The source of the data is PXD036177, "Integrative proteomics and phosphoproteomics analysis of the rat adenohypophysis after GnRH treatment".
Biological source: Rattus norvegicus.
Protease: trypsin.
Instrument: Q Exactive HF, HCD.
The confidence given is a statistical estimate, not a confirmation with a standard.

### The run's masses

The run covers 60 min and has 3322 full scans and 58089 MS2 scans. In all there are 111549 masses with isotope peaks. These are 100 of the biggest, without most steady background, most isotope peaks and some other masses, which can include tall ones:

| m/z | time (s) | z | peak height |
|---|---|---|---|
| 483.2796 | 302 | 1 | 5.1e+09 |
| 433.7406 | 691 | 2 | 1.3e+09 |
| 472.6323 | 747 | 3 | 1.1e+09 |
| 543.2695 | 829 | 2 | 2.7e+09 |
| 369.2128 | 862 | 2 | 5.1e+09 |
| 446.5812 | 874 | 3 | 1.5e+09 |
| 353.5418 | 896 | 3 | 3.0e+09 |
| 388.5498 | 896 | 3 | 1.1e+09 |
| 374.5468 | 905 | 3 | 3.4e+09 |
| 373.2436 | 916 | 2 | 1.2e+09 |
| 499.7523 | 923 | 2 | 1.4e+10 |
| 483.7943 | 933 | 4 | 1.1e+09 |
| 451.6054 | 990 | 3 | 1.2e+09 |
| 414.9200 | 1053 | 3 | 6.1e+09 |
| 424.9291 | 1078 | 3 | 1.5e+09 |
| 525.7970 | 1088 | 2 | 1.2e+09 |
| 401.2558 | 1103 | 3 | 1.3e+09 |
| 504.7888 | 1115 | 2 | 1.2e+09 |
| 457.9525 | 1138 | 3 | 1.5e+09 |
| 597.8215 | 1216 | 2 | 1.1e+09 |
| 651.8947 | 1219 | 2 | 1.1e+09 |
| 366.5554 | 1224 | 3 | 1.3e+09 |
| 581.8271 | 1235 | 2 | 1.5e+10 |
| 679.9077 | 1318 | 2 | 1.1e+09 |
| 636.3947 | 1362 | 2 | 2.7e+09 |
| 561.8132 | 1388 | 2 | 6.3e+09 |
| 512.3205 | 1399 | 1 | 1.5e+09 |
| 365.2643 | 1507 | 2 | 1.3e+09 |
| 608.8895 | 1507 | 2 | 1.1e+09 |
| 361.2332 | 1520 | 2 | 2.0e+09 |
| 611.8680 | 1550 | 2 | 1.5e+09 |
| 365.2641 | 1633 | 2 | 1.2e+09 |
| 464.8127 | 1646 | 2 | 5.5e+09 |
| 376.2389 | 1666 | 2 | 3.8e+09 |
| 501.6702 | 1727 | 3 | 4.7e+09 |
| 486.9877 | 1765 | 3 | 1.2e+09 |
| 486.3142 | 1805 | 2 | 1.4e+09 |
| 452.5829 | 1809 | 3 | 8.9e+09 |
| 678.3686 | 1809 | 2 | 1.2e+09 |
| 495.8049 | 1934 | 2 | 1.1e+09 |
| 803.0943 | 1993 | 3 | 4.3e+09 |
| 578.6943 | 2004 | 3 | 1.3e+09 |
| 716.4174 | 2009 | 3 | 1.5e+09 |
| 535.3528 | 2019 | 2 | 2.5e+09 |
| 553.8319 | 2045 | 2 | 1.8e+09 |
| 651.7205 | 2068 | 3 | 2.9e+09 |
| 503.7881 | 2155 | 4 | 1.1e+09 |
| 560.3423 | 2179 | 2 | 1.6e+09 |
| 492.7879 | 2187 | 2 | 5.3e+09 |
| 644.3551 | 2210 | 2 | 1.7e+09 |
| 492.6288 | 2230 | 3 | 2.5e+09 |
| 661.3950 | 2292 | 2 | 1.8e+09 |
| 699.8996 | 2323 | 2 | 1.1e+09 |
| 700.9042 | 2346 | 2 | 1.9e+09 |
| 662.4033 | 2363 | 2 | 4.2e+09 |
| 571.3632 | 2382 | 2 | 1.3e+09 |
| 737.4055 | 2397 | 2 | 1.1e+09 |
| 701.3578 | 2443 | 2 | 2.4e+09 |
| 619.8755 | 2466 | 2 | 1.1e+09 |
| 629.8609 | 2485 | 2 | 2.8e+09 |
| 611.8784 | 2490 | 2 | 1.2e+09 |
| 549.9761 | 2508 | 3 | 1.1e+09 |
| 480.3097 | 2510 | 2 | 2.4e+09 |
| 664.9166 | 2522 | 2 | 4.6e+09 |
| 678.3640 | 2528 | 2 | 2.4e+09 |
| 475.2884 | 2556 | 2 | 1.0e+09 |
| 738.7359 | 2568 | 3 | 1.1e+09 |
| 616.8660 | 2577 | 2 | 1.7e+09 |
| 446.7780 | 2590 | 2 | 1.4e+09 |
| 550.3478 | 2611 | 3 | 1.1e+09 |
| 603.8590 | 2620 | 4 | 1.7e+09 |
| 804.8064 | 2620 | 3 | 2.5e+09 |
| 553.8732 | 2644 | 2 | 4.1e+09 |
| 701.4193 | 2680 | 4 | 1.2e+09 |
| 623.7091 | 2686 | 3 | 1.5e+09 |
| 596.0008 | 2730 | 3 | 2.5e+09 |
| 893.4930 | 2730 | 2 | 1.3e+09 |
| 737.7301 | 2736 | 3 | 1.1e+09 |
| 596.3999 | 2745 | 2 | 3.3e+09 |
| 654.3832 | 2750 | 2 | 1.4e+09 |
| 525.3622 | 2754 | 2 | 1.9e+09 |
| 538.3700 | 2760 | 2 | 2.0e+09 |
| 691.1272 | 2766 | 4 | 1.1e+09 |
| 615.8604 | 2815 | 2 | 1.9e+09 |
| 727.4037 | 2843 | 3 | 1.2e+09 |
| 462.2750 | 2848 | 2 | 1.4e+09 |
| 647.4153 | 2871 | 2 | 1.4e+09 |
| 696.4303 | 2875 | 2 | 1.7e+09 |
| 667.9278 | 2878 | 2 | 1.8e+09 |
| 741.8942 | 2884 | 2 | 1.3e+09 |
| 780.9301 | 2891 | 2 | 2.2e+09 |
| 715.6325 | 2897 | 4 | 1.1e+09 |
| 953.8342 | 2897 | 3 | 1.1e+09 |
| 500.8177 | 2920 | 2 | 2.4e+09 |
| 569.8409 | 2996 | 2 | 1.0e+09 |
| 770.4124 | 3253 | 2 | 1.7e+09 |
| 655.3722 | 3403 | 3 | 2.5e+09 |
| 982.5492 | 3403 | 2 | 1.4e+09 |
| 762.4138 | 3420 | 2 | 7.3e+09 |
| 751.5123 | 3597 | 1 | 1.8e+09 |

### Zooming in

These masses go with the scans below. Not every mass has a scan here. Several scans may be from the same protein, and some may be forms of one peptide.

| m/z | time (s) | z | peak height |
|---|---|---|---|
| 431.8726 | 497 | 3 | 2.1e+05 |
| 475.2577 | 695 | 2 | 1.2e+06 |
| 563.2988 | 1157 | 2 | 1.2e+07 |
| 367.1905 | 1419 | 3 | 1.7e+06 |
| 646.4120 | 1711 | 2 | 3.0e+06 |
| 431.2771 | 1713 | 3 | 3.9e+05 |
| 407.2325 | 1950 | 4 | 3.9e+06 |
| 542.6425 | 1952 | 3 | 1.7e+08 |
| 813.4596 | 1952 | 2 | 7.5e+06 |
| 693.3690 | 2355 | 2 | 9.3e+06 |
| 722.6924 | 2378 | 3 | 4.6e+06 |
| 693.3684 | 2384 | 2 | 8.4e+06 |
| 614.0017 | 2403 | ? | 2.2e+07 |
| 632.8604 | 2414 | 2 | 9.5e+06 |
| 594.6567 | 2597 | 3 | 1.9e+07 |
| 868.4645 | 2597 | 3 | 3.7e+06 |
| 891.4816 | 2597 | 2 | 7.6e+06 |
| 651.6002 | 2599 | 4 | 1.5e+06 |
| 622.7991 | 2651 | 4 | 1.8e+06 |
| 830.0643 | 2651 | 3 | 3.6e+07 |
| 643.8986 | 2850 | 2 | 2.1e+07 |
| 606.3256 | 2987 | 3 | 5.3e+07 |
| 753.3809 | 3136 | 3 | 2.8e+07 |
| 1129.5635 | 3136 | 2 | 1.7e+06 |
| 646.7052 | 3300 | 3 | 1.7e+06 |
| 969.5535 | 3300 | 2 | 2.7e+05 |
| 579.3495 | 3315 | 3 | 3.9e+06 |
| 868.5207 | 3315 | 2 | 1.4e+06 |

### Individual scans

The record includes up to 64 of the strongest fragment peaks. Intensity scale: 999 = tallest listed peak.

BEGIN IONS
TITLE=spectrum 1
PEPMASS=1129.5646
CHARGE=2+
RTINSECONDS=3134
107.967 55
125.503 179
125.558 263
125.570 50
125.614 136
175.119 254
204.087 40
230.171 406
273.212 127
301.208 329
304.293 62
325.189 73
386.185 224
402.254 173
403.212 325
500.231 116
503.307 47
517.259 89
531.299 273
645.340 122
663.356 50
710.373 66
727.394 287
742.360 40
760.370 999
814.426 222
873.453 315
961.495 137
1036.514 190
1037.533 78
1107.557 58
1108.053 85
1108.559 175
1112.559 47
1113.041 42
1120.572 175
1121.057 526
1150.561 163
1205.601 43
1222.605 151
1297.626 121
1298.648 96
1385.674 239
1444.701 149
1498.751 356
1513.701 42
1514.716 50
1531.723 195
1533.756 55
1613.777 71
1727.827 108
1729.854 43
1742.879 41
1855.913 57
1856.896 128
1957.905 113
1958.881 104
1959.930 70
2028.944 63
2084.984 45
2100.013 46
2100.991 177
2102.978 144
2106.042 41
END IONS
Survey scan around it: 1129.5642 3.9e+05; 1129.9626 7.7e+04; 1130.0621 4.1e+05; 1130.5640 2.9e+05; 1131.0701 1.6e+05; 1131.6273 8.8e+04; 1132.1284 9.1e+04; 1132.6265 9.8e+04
First choice: [TMT6plex]-ATENDIYNFFSPLNPMR
Confidence: very high
Marked peaks: y1 = 175.12 | y3 = 403.21 | y4 = 517.26 | y6 = 727.39 | y7 = 814.43 | y8 = 961.50 | y9 = 1108.56 | y10 = 1222.61 | y11 = 1385.67 | y12 = 1498.75 | y13 = 1613.78 | y14 = 1727.83 | y16 = 1957.91 | b1 = 301.21 | b2 = 402.25 | b3 = 531.30 | b4 = 645.34 | b5 = 760.37 | b6 = 873.45 | b7 = 1036.51 | b8 = 1150.56 | b9 = 1297.63 | b10 = 1444.70 | b11 = 1531.72 | b14 = 1855.91 | y3-NH3 = 386.19 | y4-NH3 = 500.23 | y6-NH3 = 710.37 | b5-H2O = 742.36 | b11-H2O = 1513.70 | b11-NH3 = 1514.72 | a1 = 273.21 | a3 = 503.31 | parent-NH3++ = 1121.06 | PLN internal = 325.19 | tag ion = 230.17

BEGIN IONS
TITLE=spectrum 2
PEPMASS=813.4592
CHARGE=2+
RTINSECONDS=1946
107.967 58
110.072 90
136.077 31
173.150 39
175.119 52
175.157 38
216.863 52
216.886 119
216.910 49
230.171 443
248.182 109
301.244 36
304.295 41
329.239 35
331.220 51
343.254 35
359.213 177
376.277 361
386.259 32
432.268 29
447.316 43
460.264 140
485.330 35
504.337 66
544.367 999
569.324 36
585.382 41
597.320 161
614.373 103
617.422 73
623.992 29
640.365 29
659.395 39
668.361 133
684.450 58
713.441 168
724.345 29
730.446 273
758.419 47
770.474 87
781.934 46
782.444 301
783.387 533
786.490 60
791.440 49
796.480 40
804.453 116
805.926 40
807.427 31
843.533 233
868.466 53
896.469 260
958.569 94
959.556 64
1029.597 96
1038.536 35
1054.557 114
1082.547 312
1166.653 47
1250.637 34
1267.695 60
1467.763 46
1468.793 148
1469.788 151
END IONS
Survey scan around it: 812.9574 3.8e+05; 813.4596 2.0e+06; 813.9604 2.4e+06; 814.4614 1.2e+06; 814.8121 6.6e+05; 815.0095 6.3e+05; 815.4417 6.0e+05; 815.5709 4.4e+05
First choice: [TMT6plex]-ETHADLWPAK[TMT6plex]
Confidence: very high
Marked peaks: y1 = 376.28 | y2 = 447.32 | y3 = 544.37 | y4 = 730.45 | y5 = 843.53 | y6 = 958.57 | y7 = 1029.60 | y8 = 1166.65 | y9 = 1267.70 | b1 = 359.21 | b2 = 460.26 | b3 = 597.32 | b4 = 668.36 | b5 = 783.39 | b6 = 896.47 | b7 = 1082.55 | b9 = 1250.64 | a1 = 331.22 | a2 = 432.27 | a3 = 569.32 | a4 = 640.37 | a7 = 1054.56 | parent-H2O++ = 804.45 | Imm-H = 110.07 | tag ion = 230.17

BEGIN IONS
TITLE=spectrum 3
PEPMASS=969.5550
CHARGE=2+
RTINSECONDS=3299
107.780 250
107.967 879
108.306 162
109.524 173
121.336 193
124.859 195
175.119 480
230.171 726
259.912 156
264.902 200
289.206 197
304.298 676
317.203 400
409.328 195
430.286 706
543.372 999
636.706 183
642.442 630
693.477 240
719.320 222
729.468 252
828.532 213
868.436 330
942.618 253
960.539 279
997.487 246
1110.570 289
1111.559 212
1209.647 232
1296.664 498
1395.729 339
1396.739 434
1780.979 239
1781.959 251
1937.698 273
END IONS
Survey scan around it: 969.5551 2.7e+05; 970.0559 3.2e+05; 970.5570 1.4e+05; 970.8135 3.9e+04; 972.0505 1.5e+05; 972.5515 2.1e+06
First choice: [TMT6plex]-SLLVSVLEYQTAVMR
Confidence: very high
Marked peaks: y1 = 175.12 | y7 = 868.44 | y8 = 997.49 | y9 = 1110.57 | y10 = 1209.65 | y11 = 1296.66 | y12 = 1395.73 | b1 = 317.20 | b2 = 430.29 | b3 = 543.37 | b4 = 642.44 | b5 = 729.47 | b6 = 828.53 | a1 = 289.21 | parent-H2O++ = 960.54 | tag ion = 230.17 | y12 isotope = 1396.74

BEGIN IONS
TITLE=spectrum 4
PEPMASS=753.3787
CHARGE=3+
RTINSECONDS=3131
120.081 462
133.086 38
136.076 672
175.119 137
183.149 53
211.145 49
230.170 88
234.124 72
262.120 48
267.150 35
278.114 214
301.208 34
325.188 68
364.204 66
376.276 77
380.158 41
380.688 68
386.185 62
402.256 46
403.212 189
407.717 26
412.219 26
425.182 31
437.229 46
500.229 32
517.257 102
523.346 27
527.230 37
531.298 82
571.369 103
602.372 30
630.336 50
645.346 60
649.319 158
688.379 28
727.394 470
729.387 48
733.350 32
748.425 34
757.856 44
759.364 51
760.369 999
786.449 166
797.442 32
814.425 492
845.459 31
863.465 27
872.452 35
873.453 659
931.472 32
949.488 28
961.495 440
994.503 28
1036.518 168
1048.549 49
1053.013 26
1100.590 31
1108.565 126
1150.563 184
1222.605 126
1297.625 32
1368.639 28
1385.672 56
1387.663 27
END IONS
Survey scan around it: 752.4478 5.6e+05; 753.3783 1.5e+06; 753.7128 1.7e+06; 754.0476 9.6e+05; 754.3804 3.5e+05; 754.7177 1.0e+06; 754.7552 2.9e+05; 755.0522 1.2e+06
Same neutral mass as scan 1, in a different charge state and at about the same time. Recurring here: scan 1's y3, y4, y6, y7, y8, y9, y10 and y11.
First choice: [TMT6plex]-ATENDIYNFFSPLNPMR
Confidence: very high
Marked peaks: y1 = 175.12 | y3 = 403.21 | y4 = 517.26 | y5 = 630.34 | y6 = 727.39 | y6++ = 364.20 | y7 = 814.43 | y7++ = 407.72 | y8 = 961.50 | y9 = 1108.57 | y10 = 1222.61 | y11 = 1385.67 | b1 = 301.21 | b2 = 402.26 | b3 = 531.30 | b4 = 645.35 | b5 = 760.37 | b6 = 873.45 | b7 = 1036.52 | b8 = 1150.56 | b9 = 1297.63 | y3-NH3 = 386.19 | y4-NH3 = 500.23 | y11-NH3 = 1368.64 | a6 = 845.46 | PL-CO internal = 183.15 | PL internal = 211.15 | NF-CO internal = 234.12 | NF internal = 262.12 | YN internal = 278.11 | PLN internal = 325.19 | SPLN internal = 412.22 | YNF internal = 425.18 | Imm-F = 120.08 | Imm-Y = 136.08 | tag ion = 230.17

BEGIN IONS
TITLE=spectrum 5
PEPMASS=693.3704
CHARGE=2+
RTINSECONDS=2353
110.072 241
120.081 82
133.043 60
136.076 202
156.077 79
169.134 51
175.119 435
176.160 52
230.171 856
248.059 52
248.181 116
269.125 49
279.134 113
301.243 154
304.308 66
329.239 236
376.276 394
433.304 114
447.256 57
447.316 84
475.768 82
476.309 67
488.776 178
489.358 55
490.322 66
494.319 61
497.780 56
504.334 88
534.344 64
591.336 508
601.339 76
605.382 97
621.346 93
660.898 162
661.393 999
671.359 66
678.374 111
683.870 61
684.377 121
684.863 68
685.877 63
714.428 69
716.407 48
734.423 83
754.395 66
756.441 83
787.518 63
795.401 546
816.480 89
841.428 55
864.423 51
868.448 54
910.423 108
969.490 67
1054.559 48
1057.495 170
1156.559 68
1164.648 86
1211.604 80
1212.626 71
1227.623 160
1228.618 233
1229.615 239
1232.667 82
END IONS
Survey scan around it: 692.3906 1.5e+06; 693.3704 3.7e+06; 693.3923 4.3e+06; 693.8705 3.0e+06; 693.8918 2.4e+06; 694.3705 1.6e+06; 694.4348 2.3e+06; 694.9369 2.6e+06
First choice: [TMT6plex]-VFN[Deamidated]YNTLER
Confidence: very high
Marked peaks: y1 = 175.12 | y6 = 795.40 | y7 = 910.42 | y8 = 1057.50 | b1 = 329.24 | b2 = 476.31 | b3 = 591.34 | b4 = 754.40 | b5 = 868.45 | b6 = 969.49 | a1 = 301.24 | Imm-F = 120.08 | Imm-Y = 136.08 | tag ion = 230.17

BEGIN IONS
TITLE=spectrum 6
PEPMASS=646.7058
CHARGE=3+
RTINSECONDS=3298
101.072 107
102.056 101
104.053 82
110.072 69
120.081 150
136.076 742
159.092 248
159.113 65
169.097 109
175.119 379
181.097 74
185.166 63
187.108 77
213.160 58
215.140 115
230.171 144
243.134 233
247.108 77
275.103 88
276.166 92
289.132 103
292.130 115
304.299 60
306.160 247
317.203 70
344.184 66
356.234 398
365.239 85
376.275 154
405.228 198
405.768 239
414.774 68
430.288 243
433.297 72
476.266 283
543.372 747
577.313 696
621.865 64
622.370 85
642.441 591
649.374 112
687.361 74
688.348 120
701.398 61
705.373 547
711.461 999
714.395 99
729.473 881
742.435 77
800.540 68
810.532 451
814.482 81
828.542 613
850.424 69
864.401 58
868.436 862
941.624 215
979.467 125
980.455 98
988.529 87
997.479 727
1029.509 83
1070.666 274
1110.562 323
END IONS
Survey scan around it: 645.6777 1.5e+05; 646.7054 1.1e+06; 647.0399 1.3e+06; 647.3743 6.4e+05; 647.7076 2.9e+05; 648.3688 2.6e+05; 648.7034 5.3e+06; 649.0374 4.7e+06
Same neutral mass as scan 3, at another charge and at about the same time. Shared peaks include that scan's b3, b4, b5, b6, y1, y7, y8 and y9.
First choice: [TMT6plex]-SLLVSVLEYQTAVMR
Confidence: very high
Marked peaks: y1 = 175.12 | y2 = 306.16 | y3 = 405.23 | y4 = 476.27 | y5 = 577.31 | y6 = 705.37 | y7 = 868.44 | y8 = 997.48 | y9 = 1110.56 | b1 = 317.20 | b2 = 430.29 | b3 = 543.37 | b4 = 642.44 | b5 = 729.47 | b6 = 828.54 | b7 = 941.62 | b8 = 1070.67 | y2-NH3 = 289.13 | y6-H2O = 687.36 | y6-NH3 = 688.35 | y6-H2O++ = 344.18 | y7-H2O = 850.42 | y8-H2O = 979.47 | y8-NH3 = 980.46 | b5-H2O = 711.46 | b6-H2O = 810.53 | VS-CO internal = 159.11 | VS-H2O internal = 169.10 | LV-CO internal = 185.17 | VS internal = 187.11 | LV internal = 213.16 | LE-CO internal = 215.14 | LE internal = 243.13 | YQ internal = 292.13 | Imm-Q = 101.07 | Imm-E = 102.06 | Imm-M = 104.05 | Imm-Y = 136.08 | tag ion = 230.17

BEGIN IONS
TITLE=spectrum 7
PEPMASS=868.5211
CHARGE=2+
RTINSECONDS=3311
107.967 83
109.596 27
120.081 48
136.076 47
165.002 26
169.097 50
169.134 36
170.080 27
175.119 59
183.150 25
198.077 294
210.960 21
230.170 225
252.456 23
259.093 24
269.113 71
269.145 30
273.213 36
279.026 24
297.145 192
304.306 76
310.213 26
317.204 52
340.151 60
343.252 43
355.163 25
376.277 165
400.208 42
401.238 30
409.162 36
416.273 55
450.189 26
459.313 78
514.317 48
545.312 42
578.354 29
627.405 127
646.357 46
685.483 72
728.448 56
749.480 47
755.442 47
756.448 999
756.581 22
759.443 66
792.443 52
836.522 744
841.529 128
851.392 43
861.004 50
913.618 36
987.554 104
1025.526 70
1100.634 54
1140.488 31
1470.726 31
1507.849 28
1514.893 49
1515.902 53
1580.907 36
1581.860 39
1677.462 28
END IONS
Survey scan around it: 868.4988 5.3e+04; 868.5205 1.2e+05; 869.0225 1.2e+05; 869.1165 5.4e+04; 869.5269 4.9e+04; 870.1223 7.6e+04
First choice: [TMT6plex]-SVETLLDLIM[Oxidation]K[TMT6plex]
Confidence: high
Marked peaks: y1 = 376.28 | y4 = 749.48 | b1 = 317.20 | b2 = 416.27 | b3 = 545.31 | b4 = 646.36 | b5 = 759.44 | b7 = 987.55 | b8 = 1100.63 | y2-CH4SO = 459.31 | y4-CH4SO = 685.48 | parent-CH4SO++ = 836.52 | tag ion = 230.17

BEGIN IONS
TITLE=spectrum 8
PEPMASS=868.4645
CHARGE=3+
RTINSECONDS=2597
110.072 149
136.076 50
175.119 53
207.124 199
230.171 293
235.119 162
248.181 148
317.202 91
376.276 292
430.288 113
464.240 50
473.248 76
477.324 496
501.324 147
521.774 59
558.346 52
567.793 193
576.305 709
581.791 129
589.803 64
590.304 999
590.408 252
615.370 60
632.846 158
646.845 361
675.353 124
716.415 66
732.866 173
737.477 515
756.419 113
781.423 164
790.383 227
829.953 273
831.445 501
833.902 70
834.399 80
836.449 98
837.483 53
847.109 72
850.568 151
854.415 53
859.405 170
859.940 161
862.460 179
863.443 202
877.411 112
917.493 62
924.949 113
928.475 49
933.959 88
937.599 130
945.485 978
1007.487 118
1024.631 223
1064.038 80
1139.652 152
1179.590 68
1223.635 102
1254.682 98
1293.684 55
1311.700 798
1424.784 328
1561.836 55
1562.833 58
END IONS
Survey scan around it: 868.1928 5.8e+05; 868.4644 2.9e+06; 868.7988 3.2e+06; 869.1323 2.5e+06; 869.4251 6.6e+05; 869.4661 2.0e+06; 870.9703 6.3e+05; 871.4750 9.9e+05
First choice: [TMT6plex]-SIAGGTDNPHIGDDSSIFITK[TMT6plex]
Confidence: very high
Marked peaks: y1 = 376.28 | y2 = 477.32 | y3 = 590.41 | y4 = 737.48 | y5 = 850.57 | y6 = 937.60 | y7 = 1024.63 | y8 = 1139.65 | y9 = 1254.68 | y10 = 1311.70 | y11 = 1424.78 | y12 = 1561.84 | y12++ = 781.42 | y13++ = 829.95 | b1 = 317.20 | b2 = 430.29 | b3 = 501.32 | b4 = 558.35 | b5 = 615.37 | b6 = 716.42 | b7 = 831.45 | b8 = 945.49 | b10 = 1179.59 | b10++ = 590.30 | b11++ = 646.85 | b12++ = 675.35 | b13++ = 732.87 | b14++ = 790.38 | b15++ = 833.90 | b16++ = 877.41 | b17++ = 933.96 | b18++ = 1007.49 | b19++ = 1064.04 | y10-H2O = 1293.68 | b10-NH3++ = 581.79 | b17-H2O++ = 924.95 | a8 = 917.49 | parent-H2O+++ = 862.46 | PH-CO internal = 207.12 | PH internal = 235.12 | Imm-H = 110.07 | tag ion = 230.17 | b15++ isotope = 834.40 | y12 isotope = 1562.83

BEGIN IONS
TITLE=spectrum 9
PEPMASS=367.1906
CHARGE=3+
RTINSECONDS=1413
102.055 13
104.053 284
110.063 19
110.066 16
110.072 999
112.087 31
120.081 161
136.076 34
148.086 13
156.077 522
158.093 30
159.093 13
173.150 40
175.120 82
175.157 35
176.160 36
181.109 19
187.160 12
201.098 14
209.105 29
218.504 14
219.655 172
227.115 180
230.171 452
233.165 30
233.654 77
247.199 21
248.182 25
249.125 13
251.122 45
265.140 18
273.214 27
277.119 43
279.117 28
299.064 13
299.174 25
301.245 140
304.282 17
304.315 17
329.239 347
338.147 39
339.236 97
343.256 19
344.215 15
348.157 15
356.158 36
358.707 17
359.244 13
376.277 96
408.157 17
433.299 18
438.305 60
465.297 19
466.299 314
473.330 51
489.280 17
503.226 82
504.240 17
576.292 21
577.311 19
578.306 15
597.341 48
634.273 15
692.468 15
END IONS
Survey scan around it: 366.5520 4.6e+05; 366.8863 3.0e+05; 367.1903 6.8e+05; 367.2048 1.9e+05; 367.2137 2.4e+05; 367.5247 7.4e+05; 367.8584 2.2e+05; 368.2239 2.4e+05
First choice: [TMT6plex]-VHMFEAH
Confidence: very high
Marked peaks: y1 = 156.08 | y2 = 227.12 | y3 = 356.16 | y4 = 503.23 | y5 = 634.27 | b1 = 329.24 | b2 = 466.30 | b2++ = 233.65 | b3 = 597.34 | b3++ = 299.17 | y2-H2O = 209.11 | y3-H2O = 338.15 | a1 = 301.25 | a2 = 438.31 | FE-CO internal = 249.13 | MF-CO internal = 251.12 | FE internal = 277.12 | MF internal = 279.12 | FEA internal = 348.16 | MFE internal = 408.16 | Imm-E = 102.06 | Imm-M = 104.05 | Imm-H = 110.07 | Imm-F = 120.08 | tag ion = 230.17

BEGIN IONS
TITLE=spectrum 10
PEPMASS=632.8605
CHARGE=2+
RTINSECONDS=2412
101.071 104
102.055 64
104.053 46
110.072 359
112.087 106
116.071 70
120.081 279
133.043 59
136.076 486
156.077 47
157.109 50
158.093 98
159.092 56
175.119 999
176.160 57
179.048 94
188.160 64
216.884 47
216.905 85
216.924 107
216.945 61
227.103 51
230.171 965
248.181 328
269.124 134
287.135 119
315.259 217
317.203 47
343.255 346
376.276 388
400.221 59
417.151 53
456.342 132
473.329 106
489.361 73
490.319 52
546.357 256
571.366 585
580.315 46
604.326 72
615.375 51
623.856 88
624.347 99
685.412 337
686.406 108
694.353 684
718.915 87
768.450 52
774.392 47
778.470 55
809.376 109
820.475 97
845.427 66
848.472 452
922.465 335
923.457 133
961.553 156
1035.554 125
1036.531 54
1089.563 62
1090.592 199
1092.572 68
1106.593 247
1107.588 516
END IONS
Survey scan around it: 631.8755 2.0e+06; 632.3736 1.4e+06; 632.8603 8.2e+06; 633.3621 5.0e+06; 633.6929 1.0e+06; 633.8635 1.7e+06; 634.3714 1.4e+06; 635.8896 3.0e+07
First choice: [TMT6plex]-ILDNYIER
Confidence: very high
Marked peaks: y1 = 175.12 | y4 = 580.32 | y5 = 694.35 | y6 = 809.38 | y7 = 922.47 | b1 = 343.26 | b2 = 456.34 | b3 = 571.37 | b4 = 685.41 | b5 = 848.47 | b6 = 961.55 | b7 = 1090.59 | y1-H2O = 157.11 | y1-NH3 = 158.09 | y2-NH3 = 287.14 | y3-NH3 = 400.22 | a1 = 315.26 | a5 = 820.48 | parent-H2O++ = 623.86 | parent-NH3++ = 624.35 | Imm-E = 102.06 | Imm-R-NH3 = 112.09 | Imm-Y = 136.08 | tag ion = 230.17

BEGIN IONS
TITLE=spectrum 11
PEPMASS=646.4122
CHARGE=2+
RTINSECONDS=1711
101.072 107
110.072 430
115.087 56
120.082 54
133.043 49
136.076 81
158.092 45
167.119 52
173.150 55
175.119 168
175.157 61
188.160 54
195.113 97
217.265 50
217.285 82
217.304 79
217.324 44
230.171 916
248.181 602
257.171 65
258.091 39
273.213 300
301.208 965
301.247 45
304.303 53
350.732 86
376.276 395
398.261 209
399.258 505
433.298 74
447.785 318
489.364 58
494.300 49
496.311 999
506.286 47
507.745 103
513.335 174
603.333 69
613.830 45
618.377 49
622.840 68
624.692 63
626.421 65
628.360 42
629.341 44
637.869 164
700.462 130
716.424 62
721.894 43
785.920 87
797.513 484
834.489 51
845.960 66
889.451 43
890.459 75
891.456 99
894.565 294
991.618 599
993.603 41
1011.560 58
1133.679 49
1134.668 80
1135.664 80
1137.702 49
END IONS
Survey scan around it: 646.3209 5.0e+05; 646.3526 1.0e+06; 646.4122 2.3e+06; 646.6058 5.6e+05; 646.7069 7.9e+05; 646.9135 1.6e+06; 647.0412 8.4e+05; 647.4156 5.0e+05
First choice: [TMT6plex]-APPPPNLK[TMT6plex]
Confidence: very high
Marked peaks: y1 = 376.28 | y2 = 489.36 | y4 = 700.46 | y4++ = 350.73 | y5 = 797.51 | y5++ = 399.26 | y6 = 894.57 | y6++ = 447.79 | y7 = 991.62 | y7++ = 496.31 | b1 = 301.21 | b2 = 398.26 | a1 = 273.21 | PP-CO internal = 167.12 | PP internal = 195.11 | tag ion = 230.17

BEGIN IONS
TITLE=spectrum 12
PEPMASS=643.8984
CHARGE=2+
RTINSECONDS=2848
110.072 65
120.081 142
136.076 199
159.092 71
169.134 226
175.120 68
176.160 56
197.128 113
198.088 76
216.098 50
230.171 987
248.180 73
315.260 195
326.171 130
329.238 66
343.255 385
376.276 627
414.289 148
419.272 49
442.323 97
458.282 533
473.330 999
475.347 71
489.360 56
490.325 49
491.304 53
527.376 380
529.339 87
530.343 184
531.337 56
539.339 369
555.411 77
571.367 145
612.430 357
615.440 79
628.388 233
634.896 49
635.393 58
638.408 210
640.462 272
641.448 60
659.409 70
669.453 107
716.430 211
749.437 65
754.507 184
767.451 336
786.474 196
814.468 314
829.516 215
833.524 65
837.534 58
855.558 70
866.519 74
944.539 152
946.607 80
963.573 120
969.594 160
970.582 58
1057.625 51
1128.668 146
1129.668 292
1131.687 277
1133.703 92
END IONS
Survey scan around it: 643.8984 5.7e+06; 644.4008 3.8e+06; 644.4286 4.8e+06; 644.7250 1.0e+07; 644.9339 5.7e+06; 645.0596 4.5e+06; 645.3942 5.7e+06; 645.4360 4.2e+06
First choice: [TMT6plex]-LDLGWPK[TMT6plex]
Confidence: very high
Marked peaks: y1 = 376.28 | y2 = 473.33 | y3 = 659.41 | y4 = 716.43 | y5 = 829.52 | y6 = 944.54 | b1 = 343.26 | b2 = 458.28 | b3 = 571.37 | b4 = 628.39 | b5 = 814.47 | a1 = 315.26 | a5 = 786.47 | parent-H2O++ = 634.90 | Imm-W = 159.09 | tag ion = 230.17 | parent-H2O++ isotope = 635.39
Further peaks fit a co-eluting peptide: [TMT6plex]-ALIINTNPVEVYK[TMT6plex] (3+), giving b2 = 414.29 | b3 = 527.38 | y2 = 539.34 | y3 = 638.41 | b4 = 640.46 | b5 = 754.51 | y4 = 767.45 | y5 = 866.52 | y6 = 963.57 | b7 = 969.59

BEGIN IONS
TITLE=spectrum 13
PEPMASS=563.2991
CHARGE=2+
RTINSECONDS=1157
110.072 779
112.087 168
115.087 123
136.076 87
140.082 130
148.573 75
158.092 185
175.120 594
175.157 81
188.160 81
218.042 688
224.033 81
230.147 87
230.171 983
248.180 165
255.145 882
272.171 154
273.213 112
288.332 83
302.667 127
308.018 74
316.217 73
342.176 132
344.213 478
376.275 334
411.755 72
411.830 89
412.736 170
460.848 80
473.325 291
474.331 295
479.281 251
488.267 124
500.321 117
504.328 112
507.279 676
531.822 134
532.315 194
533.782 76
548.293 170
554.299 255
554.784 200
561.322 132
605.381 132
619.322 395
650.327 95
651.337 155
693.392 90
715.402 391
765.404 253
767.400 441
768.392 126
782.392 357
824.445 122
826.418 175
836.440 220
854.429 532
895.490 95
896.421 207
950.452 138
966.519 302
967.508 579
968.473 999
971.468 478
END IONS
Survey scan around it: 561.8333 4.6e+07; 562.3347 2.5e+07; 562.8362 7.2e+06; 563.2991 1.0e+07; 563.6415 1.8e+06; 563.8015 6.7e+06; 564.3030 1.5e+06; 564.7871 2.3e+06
First choice: [TMT6plex]-NYPYSPR
Confidence: very high
Marked peaks: y1 = 175.12 | y2 = 272.17 | y5 = 619.32 | y6 = 782.39 | b1 = 344.21 | b2 = 507.28 | b4 = 767.40 | b5 = 854.43 | y1-NH3 = 158.09 | y2-NH3 = 255.15 | y3-NH3 = 342.18 | a1 = 316.22 | a2 = 479.28 | parent-H2O++ = 554.30 | parent-NH3++ = 554.78 | Imm-R-NH3 = 112.09 | Imm-Y = 136.08 | tag ion = 230.17

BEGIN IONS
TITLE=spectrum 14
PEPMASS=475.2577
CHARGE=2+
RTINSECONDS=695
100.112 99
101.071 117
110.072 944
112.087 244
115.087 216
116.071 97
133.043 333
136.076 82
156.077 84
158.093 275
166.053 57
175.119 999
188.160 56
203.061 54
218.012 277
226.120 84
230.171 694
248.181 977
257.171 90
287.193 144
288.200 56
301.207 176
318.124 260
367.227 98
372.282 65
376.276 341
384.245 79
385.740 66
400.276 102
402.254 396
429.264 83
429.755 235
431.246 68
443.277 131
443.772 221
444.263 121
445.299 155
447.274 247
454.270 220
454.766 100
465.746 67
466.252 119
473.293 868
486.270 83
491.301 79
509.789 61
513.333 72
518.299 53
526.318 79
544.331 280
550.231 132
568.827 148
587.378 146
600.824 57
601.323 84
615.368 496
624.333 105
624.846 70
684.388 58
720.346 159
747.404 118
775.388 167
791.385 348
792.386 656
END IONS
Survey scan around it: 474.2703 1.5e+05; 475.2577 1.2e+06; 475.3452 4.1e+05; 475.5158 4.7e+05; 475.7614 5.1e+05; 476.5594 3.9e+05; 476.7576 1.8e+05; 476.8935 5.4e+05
First choice: [TMT6plex]-GIGSAC[Carbamidomethyl]R
Confidence: high
Marked peaks: y1 = 175.12 | b1 = 287.19 | b2 = 400.28 | b4 = 544.33 | b5 = 615.37 | y1-NH3 = 158.09 | y2-NH3 = 318.12 | b4-H2O = 526.32 | a2 = 372.28 | parent-H2O++ = 466.25 | Imm-R-NH3 = 112.09 | Imm-C(cam) = 133.04 | tag ion = 230.17

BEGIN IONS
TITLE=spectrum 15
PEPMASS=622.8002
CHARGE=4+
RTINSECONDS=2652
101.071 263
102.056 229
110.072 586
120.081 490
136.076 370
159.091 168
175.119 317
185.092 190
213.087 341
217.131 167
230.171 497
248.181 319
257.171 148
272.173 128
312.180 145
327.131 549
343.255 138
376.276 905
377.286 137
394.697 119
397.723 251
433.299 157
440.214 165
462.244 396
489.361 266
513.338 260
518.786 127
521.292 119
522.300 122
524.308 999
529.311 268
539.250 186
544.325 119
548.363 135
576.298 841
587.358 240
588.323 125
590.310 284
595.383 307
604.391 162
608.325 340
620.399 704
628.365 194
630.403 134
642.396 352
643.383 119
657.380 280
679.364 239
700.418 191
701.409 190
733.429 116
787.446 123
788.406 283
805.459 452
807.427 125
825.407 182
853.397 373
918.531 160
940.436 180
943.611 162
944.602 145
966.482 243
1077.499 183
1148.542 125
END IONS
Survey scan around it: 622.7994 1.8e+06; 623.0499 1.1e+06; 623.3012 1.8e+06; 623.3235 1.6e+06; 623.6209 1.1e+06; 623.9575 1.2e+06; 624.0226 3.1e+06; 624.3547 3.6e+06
First choice: [TMT6plex]-SFGSAQEFAWAHDSSEYAIR
Confidence: very high
Marked peaks: y1 = 175.12 | y4 = 522.30 | y7 = 825.41 | y8 = 940.44 | y9 = 1077.50 | y9++ = 539.25 | y10 = 1148.54 | b3 = 521.29 | b4 = 608.33 | b5 = 679.36 | b6 = 807.43 | b4-H2O = 590.31 | Imm-Q = 101.07 | Imm-E = 102.06 | Imm-H = 110.07 | Imm-F = 120.08 | Imm-Y = 136.08 | Imm-W = 159.09 | tag ion = 230.17

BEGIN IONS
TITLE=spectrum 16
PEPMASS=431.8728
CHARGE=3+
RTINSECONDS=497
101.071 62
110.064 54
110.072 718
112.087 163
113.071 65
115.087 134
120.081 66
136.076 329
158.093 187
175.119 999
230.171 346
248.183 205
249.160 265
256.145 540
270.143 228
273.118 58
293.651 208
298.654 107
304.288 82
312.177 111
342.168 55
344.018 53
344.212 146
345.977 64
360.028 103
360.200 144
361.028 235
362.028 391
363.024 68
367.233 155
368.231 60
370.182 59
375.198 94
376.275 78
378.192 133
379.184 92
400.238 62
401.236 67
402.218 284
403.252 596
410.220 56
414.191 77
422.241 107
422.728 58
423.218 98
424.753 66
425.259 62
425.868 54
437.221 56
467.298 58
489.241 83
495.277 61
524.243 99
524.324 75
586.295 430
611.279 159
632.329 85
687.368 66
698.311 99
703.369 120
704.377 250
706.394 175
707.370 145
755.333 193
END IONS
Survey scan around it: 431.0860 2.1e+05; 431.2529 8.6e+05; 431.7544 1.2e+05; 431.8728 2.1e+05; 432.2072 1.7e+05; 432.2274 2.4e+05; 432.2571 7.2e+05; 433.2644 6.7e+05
First choice: [TMT6plex]-DGHGSSSFDR
Confidence: very high
Marked peaks: y1 = 175.12 | y4 = 524.24 | y5 = 611.28 | y6 = 698.31 | y7 = 755.33 | b2 = 402.22 | b3++ = 270.14 | b4++ = 298.65 | b5++ = 342.17 | y1-NH3 = 158.09 | y2-NH3 = 273.12 | parent-H2O+++ = 425.87 | Imm-H = 110.07 | Imm-R-NH3 = 112.09 | Imm-F = 120.08 | tag ion = 230.17

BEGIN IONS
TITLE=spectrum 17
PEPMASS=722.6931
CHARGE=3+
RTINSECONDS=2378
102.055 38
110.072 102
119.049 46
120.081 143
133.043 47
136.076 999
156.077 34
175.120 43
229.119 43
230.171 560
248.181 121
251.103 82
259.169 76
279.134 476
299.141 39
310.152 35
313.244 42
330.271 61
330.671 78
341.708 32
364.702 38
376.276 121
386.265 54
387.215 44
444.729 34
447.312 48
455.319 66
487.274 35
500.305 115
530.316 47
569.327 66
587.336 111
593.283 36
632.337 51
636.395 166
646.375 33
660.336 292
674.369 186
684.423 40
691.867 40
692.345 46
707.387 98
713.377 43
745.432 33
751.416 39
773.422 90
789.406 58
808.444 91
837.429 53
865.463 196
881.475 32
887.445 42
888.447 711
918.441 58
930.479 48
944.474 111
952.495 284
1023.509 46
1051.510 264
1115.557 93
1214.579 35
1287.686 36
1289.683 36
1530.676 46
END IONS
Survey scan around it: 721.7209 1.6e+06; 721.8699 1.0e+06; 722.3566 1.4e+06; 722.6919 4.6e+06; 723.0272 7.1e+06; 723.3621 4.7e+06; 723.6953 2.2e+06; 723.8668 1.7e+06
First choice: [TMT6plex]-GVNC[Carbamidomethyl]IDYYSGGDK[TMT6plex]PY
Confidence: very high
Marked peaks: y2 = 279.13 | y3 = 636.40 | y4 = 751.42 | y5 = 808.44 | y6 = 865.46 | y7 = 952.50 | y8 = 1115.56 | b2 = 386.27 | b3 = 500.31 | b4 = 660.34 | b5 = 773.42 | b6 = 888.45 | b7 = 1051.51 | b8 = 1214.58 | b12 = 1530.68 | b13++ = 944.47 | a4 = 632.34 | a7 = 1023.51 | ID internal = 229.12 | YS internal = 251.10 | K[TMT6plex]P internal = 455.32 | GDK[TMT6plex] internal = 530.32 | GGDK[TMT6plex] internal = 587.34 | Imm-C(cam) = 133.04 | Imm-Y = 136.08 | tag ion = 230.17

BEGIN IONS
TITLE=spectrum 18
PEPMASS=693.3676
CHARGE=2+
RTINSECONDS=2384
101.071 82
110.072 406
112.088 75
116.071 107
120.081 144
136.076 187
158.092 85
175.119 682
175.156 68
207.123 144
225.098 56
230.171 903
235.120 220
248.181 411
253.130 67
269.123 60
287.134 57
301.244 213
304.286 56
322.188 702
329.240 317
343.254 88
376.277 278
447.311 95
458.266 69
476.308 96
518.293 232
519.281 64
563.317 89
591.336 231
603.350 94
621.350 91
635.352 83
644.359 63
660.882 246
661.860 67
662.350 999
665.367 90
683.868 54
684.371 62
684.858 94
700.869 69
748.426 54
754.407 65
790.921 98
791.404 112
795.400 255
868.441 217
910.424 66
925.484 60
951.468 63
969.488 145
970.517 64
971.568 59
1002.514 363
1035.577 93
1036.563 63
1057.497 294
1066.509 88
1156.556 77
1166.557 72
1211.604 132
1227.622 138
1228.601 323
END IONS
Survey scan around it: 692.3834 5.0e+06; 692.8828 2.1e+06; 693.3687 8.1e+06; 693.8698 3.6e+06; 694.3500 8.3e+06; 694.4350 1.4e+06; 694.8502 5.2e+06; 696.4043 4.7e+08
The same precursor as scan 5. Shared peaks include scan 5's b2, b3, b5, b6, y1, y6, y7 and y8.
First choice: [TMT6plex]-VFN[Deamidated]YNTLER
Confidence: very high
Marked peaks: y1 = 175.12 | y4 = 518.29 | y6 = 795.40 | y7 = 910.42 | y8 = 1057.50 | b1 = 329.24 | b2 = 476.31 | b3 = 591.34 | b5 = 868.44 | b6 = 969.49 | b8 = 1211.60 | y1-NH3 = 158.09 | y2-NH3 = 287.13 | a1 = 301.24 | parent-NH3++ = 684.86 | Imm-R-NH3 = 112.09 | Imm-F = 120.08 | Imm-Y = 136.08 | tag ion = 230.17

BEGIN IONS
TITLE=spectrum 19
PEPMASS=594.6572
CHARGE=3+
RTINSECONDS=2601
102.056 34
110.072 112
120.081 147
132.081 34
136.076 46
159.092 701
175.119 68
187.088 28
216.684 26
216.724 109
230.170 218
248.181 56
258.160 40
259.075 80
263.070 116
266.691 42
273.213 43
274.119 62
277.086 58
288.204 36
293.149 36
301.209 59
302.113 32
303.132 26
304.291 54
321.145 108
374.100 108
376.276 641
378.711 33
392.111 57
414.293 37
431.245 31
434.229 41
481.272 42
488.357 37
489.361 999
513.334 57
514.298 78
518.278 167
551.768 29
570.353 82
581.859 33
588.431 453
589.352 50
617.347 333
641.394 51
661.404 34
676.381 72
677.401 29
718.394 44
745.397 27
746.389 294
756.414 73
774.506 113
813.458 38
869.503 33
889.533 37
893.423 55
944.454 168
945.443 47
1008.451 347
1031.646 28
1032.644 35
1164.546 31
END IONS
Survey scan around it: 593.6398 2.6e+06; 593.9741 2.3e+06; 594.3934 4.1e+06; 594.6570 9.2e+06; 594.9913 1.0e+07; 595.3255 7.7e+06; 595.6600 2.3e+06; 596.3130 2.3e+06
First choice: [TMT6plex]-SNSVEM[Oxidation]DWVLK[TMT6plex]
Confidence: very high
Marked peaks: y1 = 376.28 | y2 = 489.36 | y3 = 588.43 | y4 = 774.51 | y5 = 889.53 | b2 = 431.25 | b3 = 518.28 | b4 = 617.35 | b5 = 746.39 | b6 = 893.42 | b7 = 1008.45 | b7-CH4SO = 944.45 | a4 = 589.35 | a5 = 718.39 | EM[Oxidation]-H2O internal = 259.08 | M[Oxidation]D internal = 263.07 | DW-CO internal = 274.12 | EM[Oxidation] internal = 277.09 | DW internal = 302.11 | EM[Oxidation]D-H2O internal = 374.10 | EM[Oxidation]D internal = 392.11 | Imm-E = 102.06 | Imm-W = 159.09 | tag ion = 230.17

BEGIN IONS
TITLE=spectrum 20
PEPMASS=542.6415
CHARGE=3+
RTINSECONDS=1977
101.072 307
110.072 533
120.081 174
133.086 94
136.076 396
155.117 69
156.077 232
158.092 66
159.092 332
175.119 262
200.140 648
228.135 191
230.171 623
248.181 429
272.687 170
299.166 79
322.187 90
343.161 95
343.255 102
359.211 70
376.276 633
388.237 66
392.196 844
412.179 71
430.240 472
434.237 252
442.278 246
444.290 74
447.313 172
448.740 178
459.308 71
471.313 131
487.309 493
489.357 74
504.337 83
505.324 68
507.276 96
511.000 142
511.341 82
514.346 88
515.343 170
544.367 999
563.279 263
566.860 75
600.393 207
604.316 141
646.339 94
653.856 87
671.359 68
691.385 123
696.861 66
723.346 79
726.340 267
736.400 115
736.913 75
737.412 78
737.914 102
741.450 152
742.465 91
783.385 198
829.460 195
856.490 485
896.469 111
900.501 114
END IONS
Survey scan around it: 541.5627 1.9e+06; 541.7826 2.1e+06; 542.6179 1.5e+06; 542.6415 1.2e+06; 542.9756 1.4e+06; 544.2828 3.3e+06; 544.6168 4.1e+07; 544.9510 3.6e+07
The same neutral mass as scan 2, at another charge. The peaks in common include scan 2's b1, b5, b6, y1, y2 and y3.
First choice: [TMT6plex]-ETHADLWPAK[TMT6plex]
Confidence: very high
Marked peaks: y1 = 376.28 | y2 = 447.31 | y3 = 544.37 | y3++ = 272.69 | b1 = 359.21 | b3++ = 299.17 | b5 = 783.39 | b5++ = 392.20 | b6 = 896.47 | b6++ = 448.74 | Imm-H = 110.07 | Imm-W = 159.09 | tag ion = 230.17

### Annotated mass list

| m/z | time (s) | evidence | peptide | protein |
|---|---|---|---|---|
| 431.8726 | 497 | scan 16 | [TMT6plex]-DGHGSSSFDR | Prpf38b |
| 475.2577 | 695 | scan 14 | [TMT6plex]-GIGSAC[Carbamidomethyl]R | Dhx36 |
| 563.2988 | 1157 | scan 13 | [TMT6plex]-NYPYSPR | Babam2 |
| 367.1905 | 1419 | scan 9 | [TMT6plex]-VHMFEAH | Copb2 |
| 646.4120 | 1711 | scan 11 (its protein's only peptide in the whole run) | [TMT6plex]-APPPPNLK[TMT6plex] | Crb3 (rests on one peptide) |
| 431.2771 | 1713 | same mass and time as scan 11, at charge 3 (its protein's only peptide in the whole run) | [TMT6plex]-APPPPNLK[TMT6plex] | Crb3 (rests on one peptide) |
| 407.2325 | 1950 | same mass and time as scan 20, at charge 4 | [TMT6plex]-ETHADLWPAK[TMT6plex] | Copb2 |
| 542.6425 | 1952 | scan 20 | [TMT6plex]-ETHADLWPAK[TMT6plex] | Copb2 |
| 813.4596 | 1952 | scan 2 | [TMT6plex]-ETHADLWPAK[TMT6plex] | Copb2 |
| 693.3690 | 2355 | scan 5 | [TMT6plex]-VFN[Deamidated]YNTLER | Copb2 |
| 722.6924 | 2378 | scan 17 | [TMT6plex]-GVNC[Carbamidomethyl]IDYYSGGDK[TMT6plex]PY | Copb2 |
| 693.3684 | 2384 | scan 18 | [TMT6plex]-VFN[Deamidated]YNTLER | Copb2 |
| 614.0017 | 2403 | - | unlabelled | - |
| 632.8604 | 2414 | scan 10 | [TMT6plex]-ILDNYIER | Dhx36 |
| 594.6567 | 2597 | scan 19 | [TMT6plex]-SNSVEM[Oxidation]DWVLK[TMT6plex] | Hnrnph2 |
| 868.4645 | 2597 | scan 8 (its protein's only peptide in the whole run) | [TMT6plex]-SIAGGTDNPHIGDDSSIFITK[TMT6plex] | Dlg1 (rests on one peptide) |
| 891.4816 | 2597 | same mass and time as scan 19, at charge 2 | [TMT6plex]-SNSVEM[Oxidation]DWVLK[TMT6plex] | Hnrnph2 |
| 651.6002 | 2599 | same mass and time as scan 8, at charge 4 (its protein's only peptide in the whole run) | [TMT6plex]-SIAGGTDNPHIGDDSSIFITK[TMT6plex] | Dlg1 (rests on one peptide) |
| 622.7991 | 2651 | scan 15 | [TMT6plex]-SFGSAQEFAWAHDSSEYAIR | Copb2 |
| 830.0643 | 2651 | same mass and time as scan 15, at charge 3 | [TMT6plex]-SFGSAQEFAWAHDSSEYAIR | Copb2 |
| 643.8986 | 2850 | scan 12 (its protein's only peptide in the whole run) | [TMT6plex]-LDLGWPK[TMT6plex] | Nhlrc3 (rests on one peptide) |
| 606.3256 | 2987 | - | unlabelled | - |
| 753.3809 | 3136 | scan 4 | [TMT6plex]-ATENDIYNFFSPLNPMR | Hnrnph2 |
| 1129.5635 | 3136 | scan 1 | [TMT6plex]-ATENDIYNFFSPLNPMR | Hnrnph2 |
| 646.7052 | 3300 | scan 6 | [TMT6plex]-SLLVSVLEYQTAVMR | Copb2 |
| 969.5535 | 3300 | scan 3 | [TMT6plex]-SLLVSVLEYQTAVMR | Copb2 |
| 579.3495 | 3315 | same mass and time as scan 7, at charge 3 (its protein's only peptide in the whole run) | [TMT6plex]-SVETLLDLIM[Oxidation]K[TMT6plex] | Rab27b (rests on one peptide) |
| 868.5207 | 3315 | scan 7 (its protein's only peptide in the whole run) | [TMT6plex]-SVETLLDLIM[Oxidation]K[TMT6plex] | Rab27b (rests on one peptide) |

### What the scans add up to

- Scans 1, 4 and 19: 2 peptides of Heterogeneous nuclear ribonucleoprotein H2 (Hnrnph2, Q6AY09). These scans cover residues 88-98 and 300-316 of its 449 residues.
- Scans 2, 3, 5, 6, 9, 15, 17, 18 and 20: 6 peptides of Coatomer subunit beta' (Copb2, O35142). These scans cover residues 83-98, 187-201, 387-406, 586-600 and 813-822 of its 905 residues.
- Scans 10 and 14: 2 peptides of ATP-dependent DNA/RNA helicase DHX36 (Dhx36, D4A2Z8). These scans cover residues 236-250 of its 1000 residues.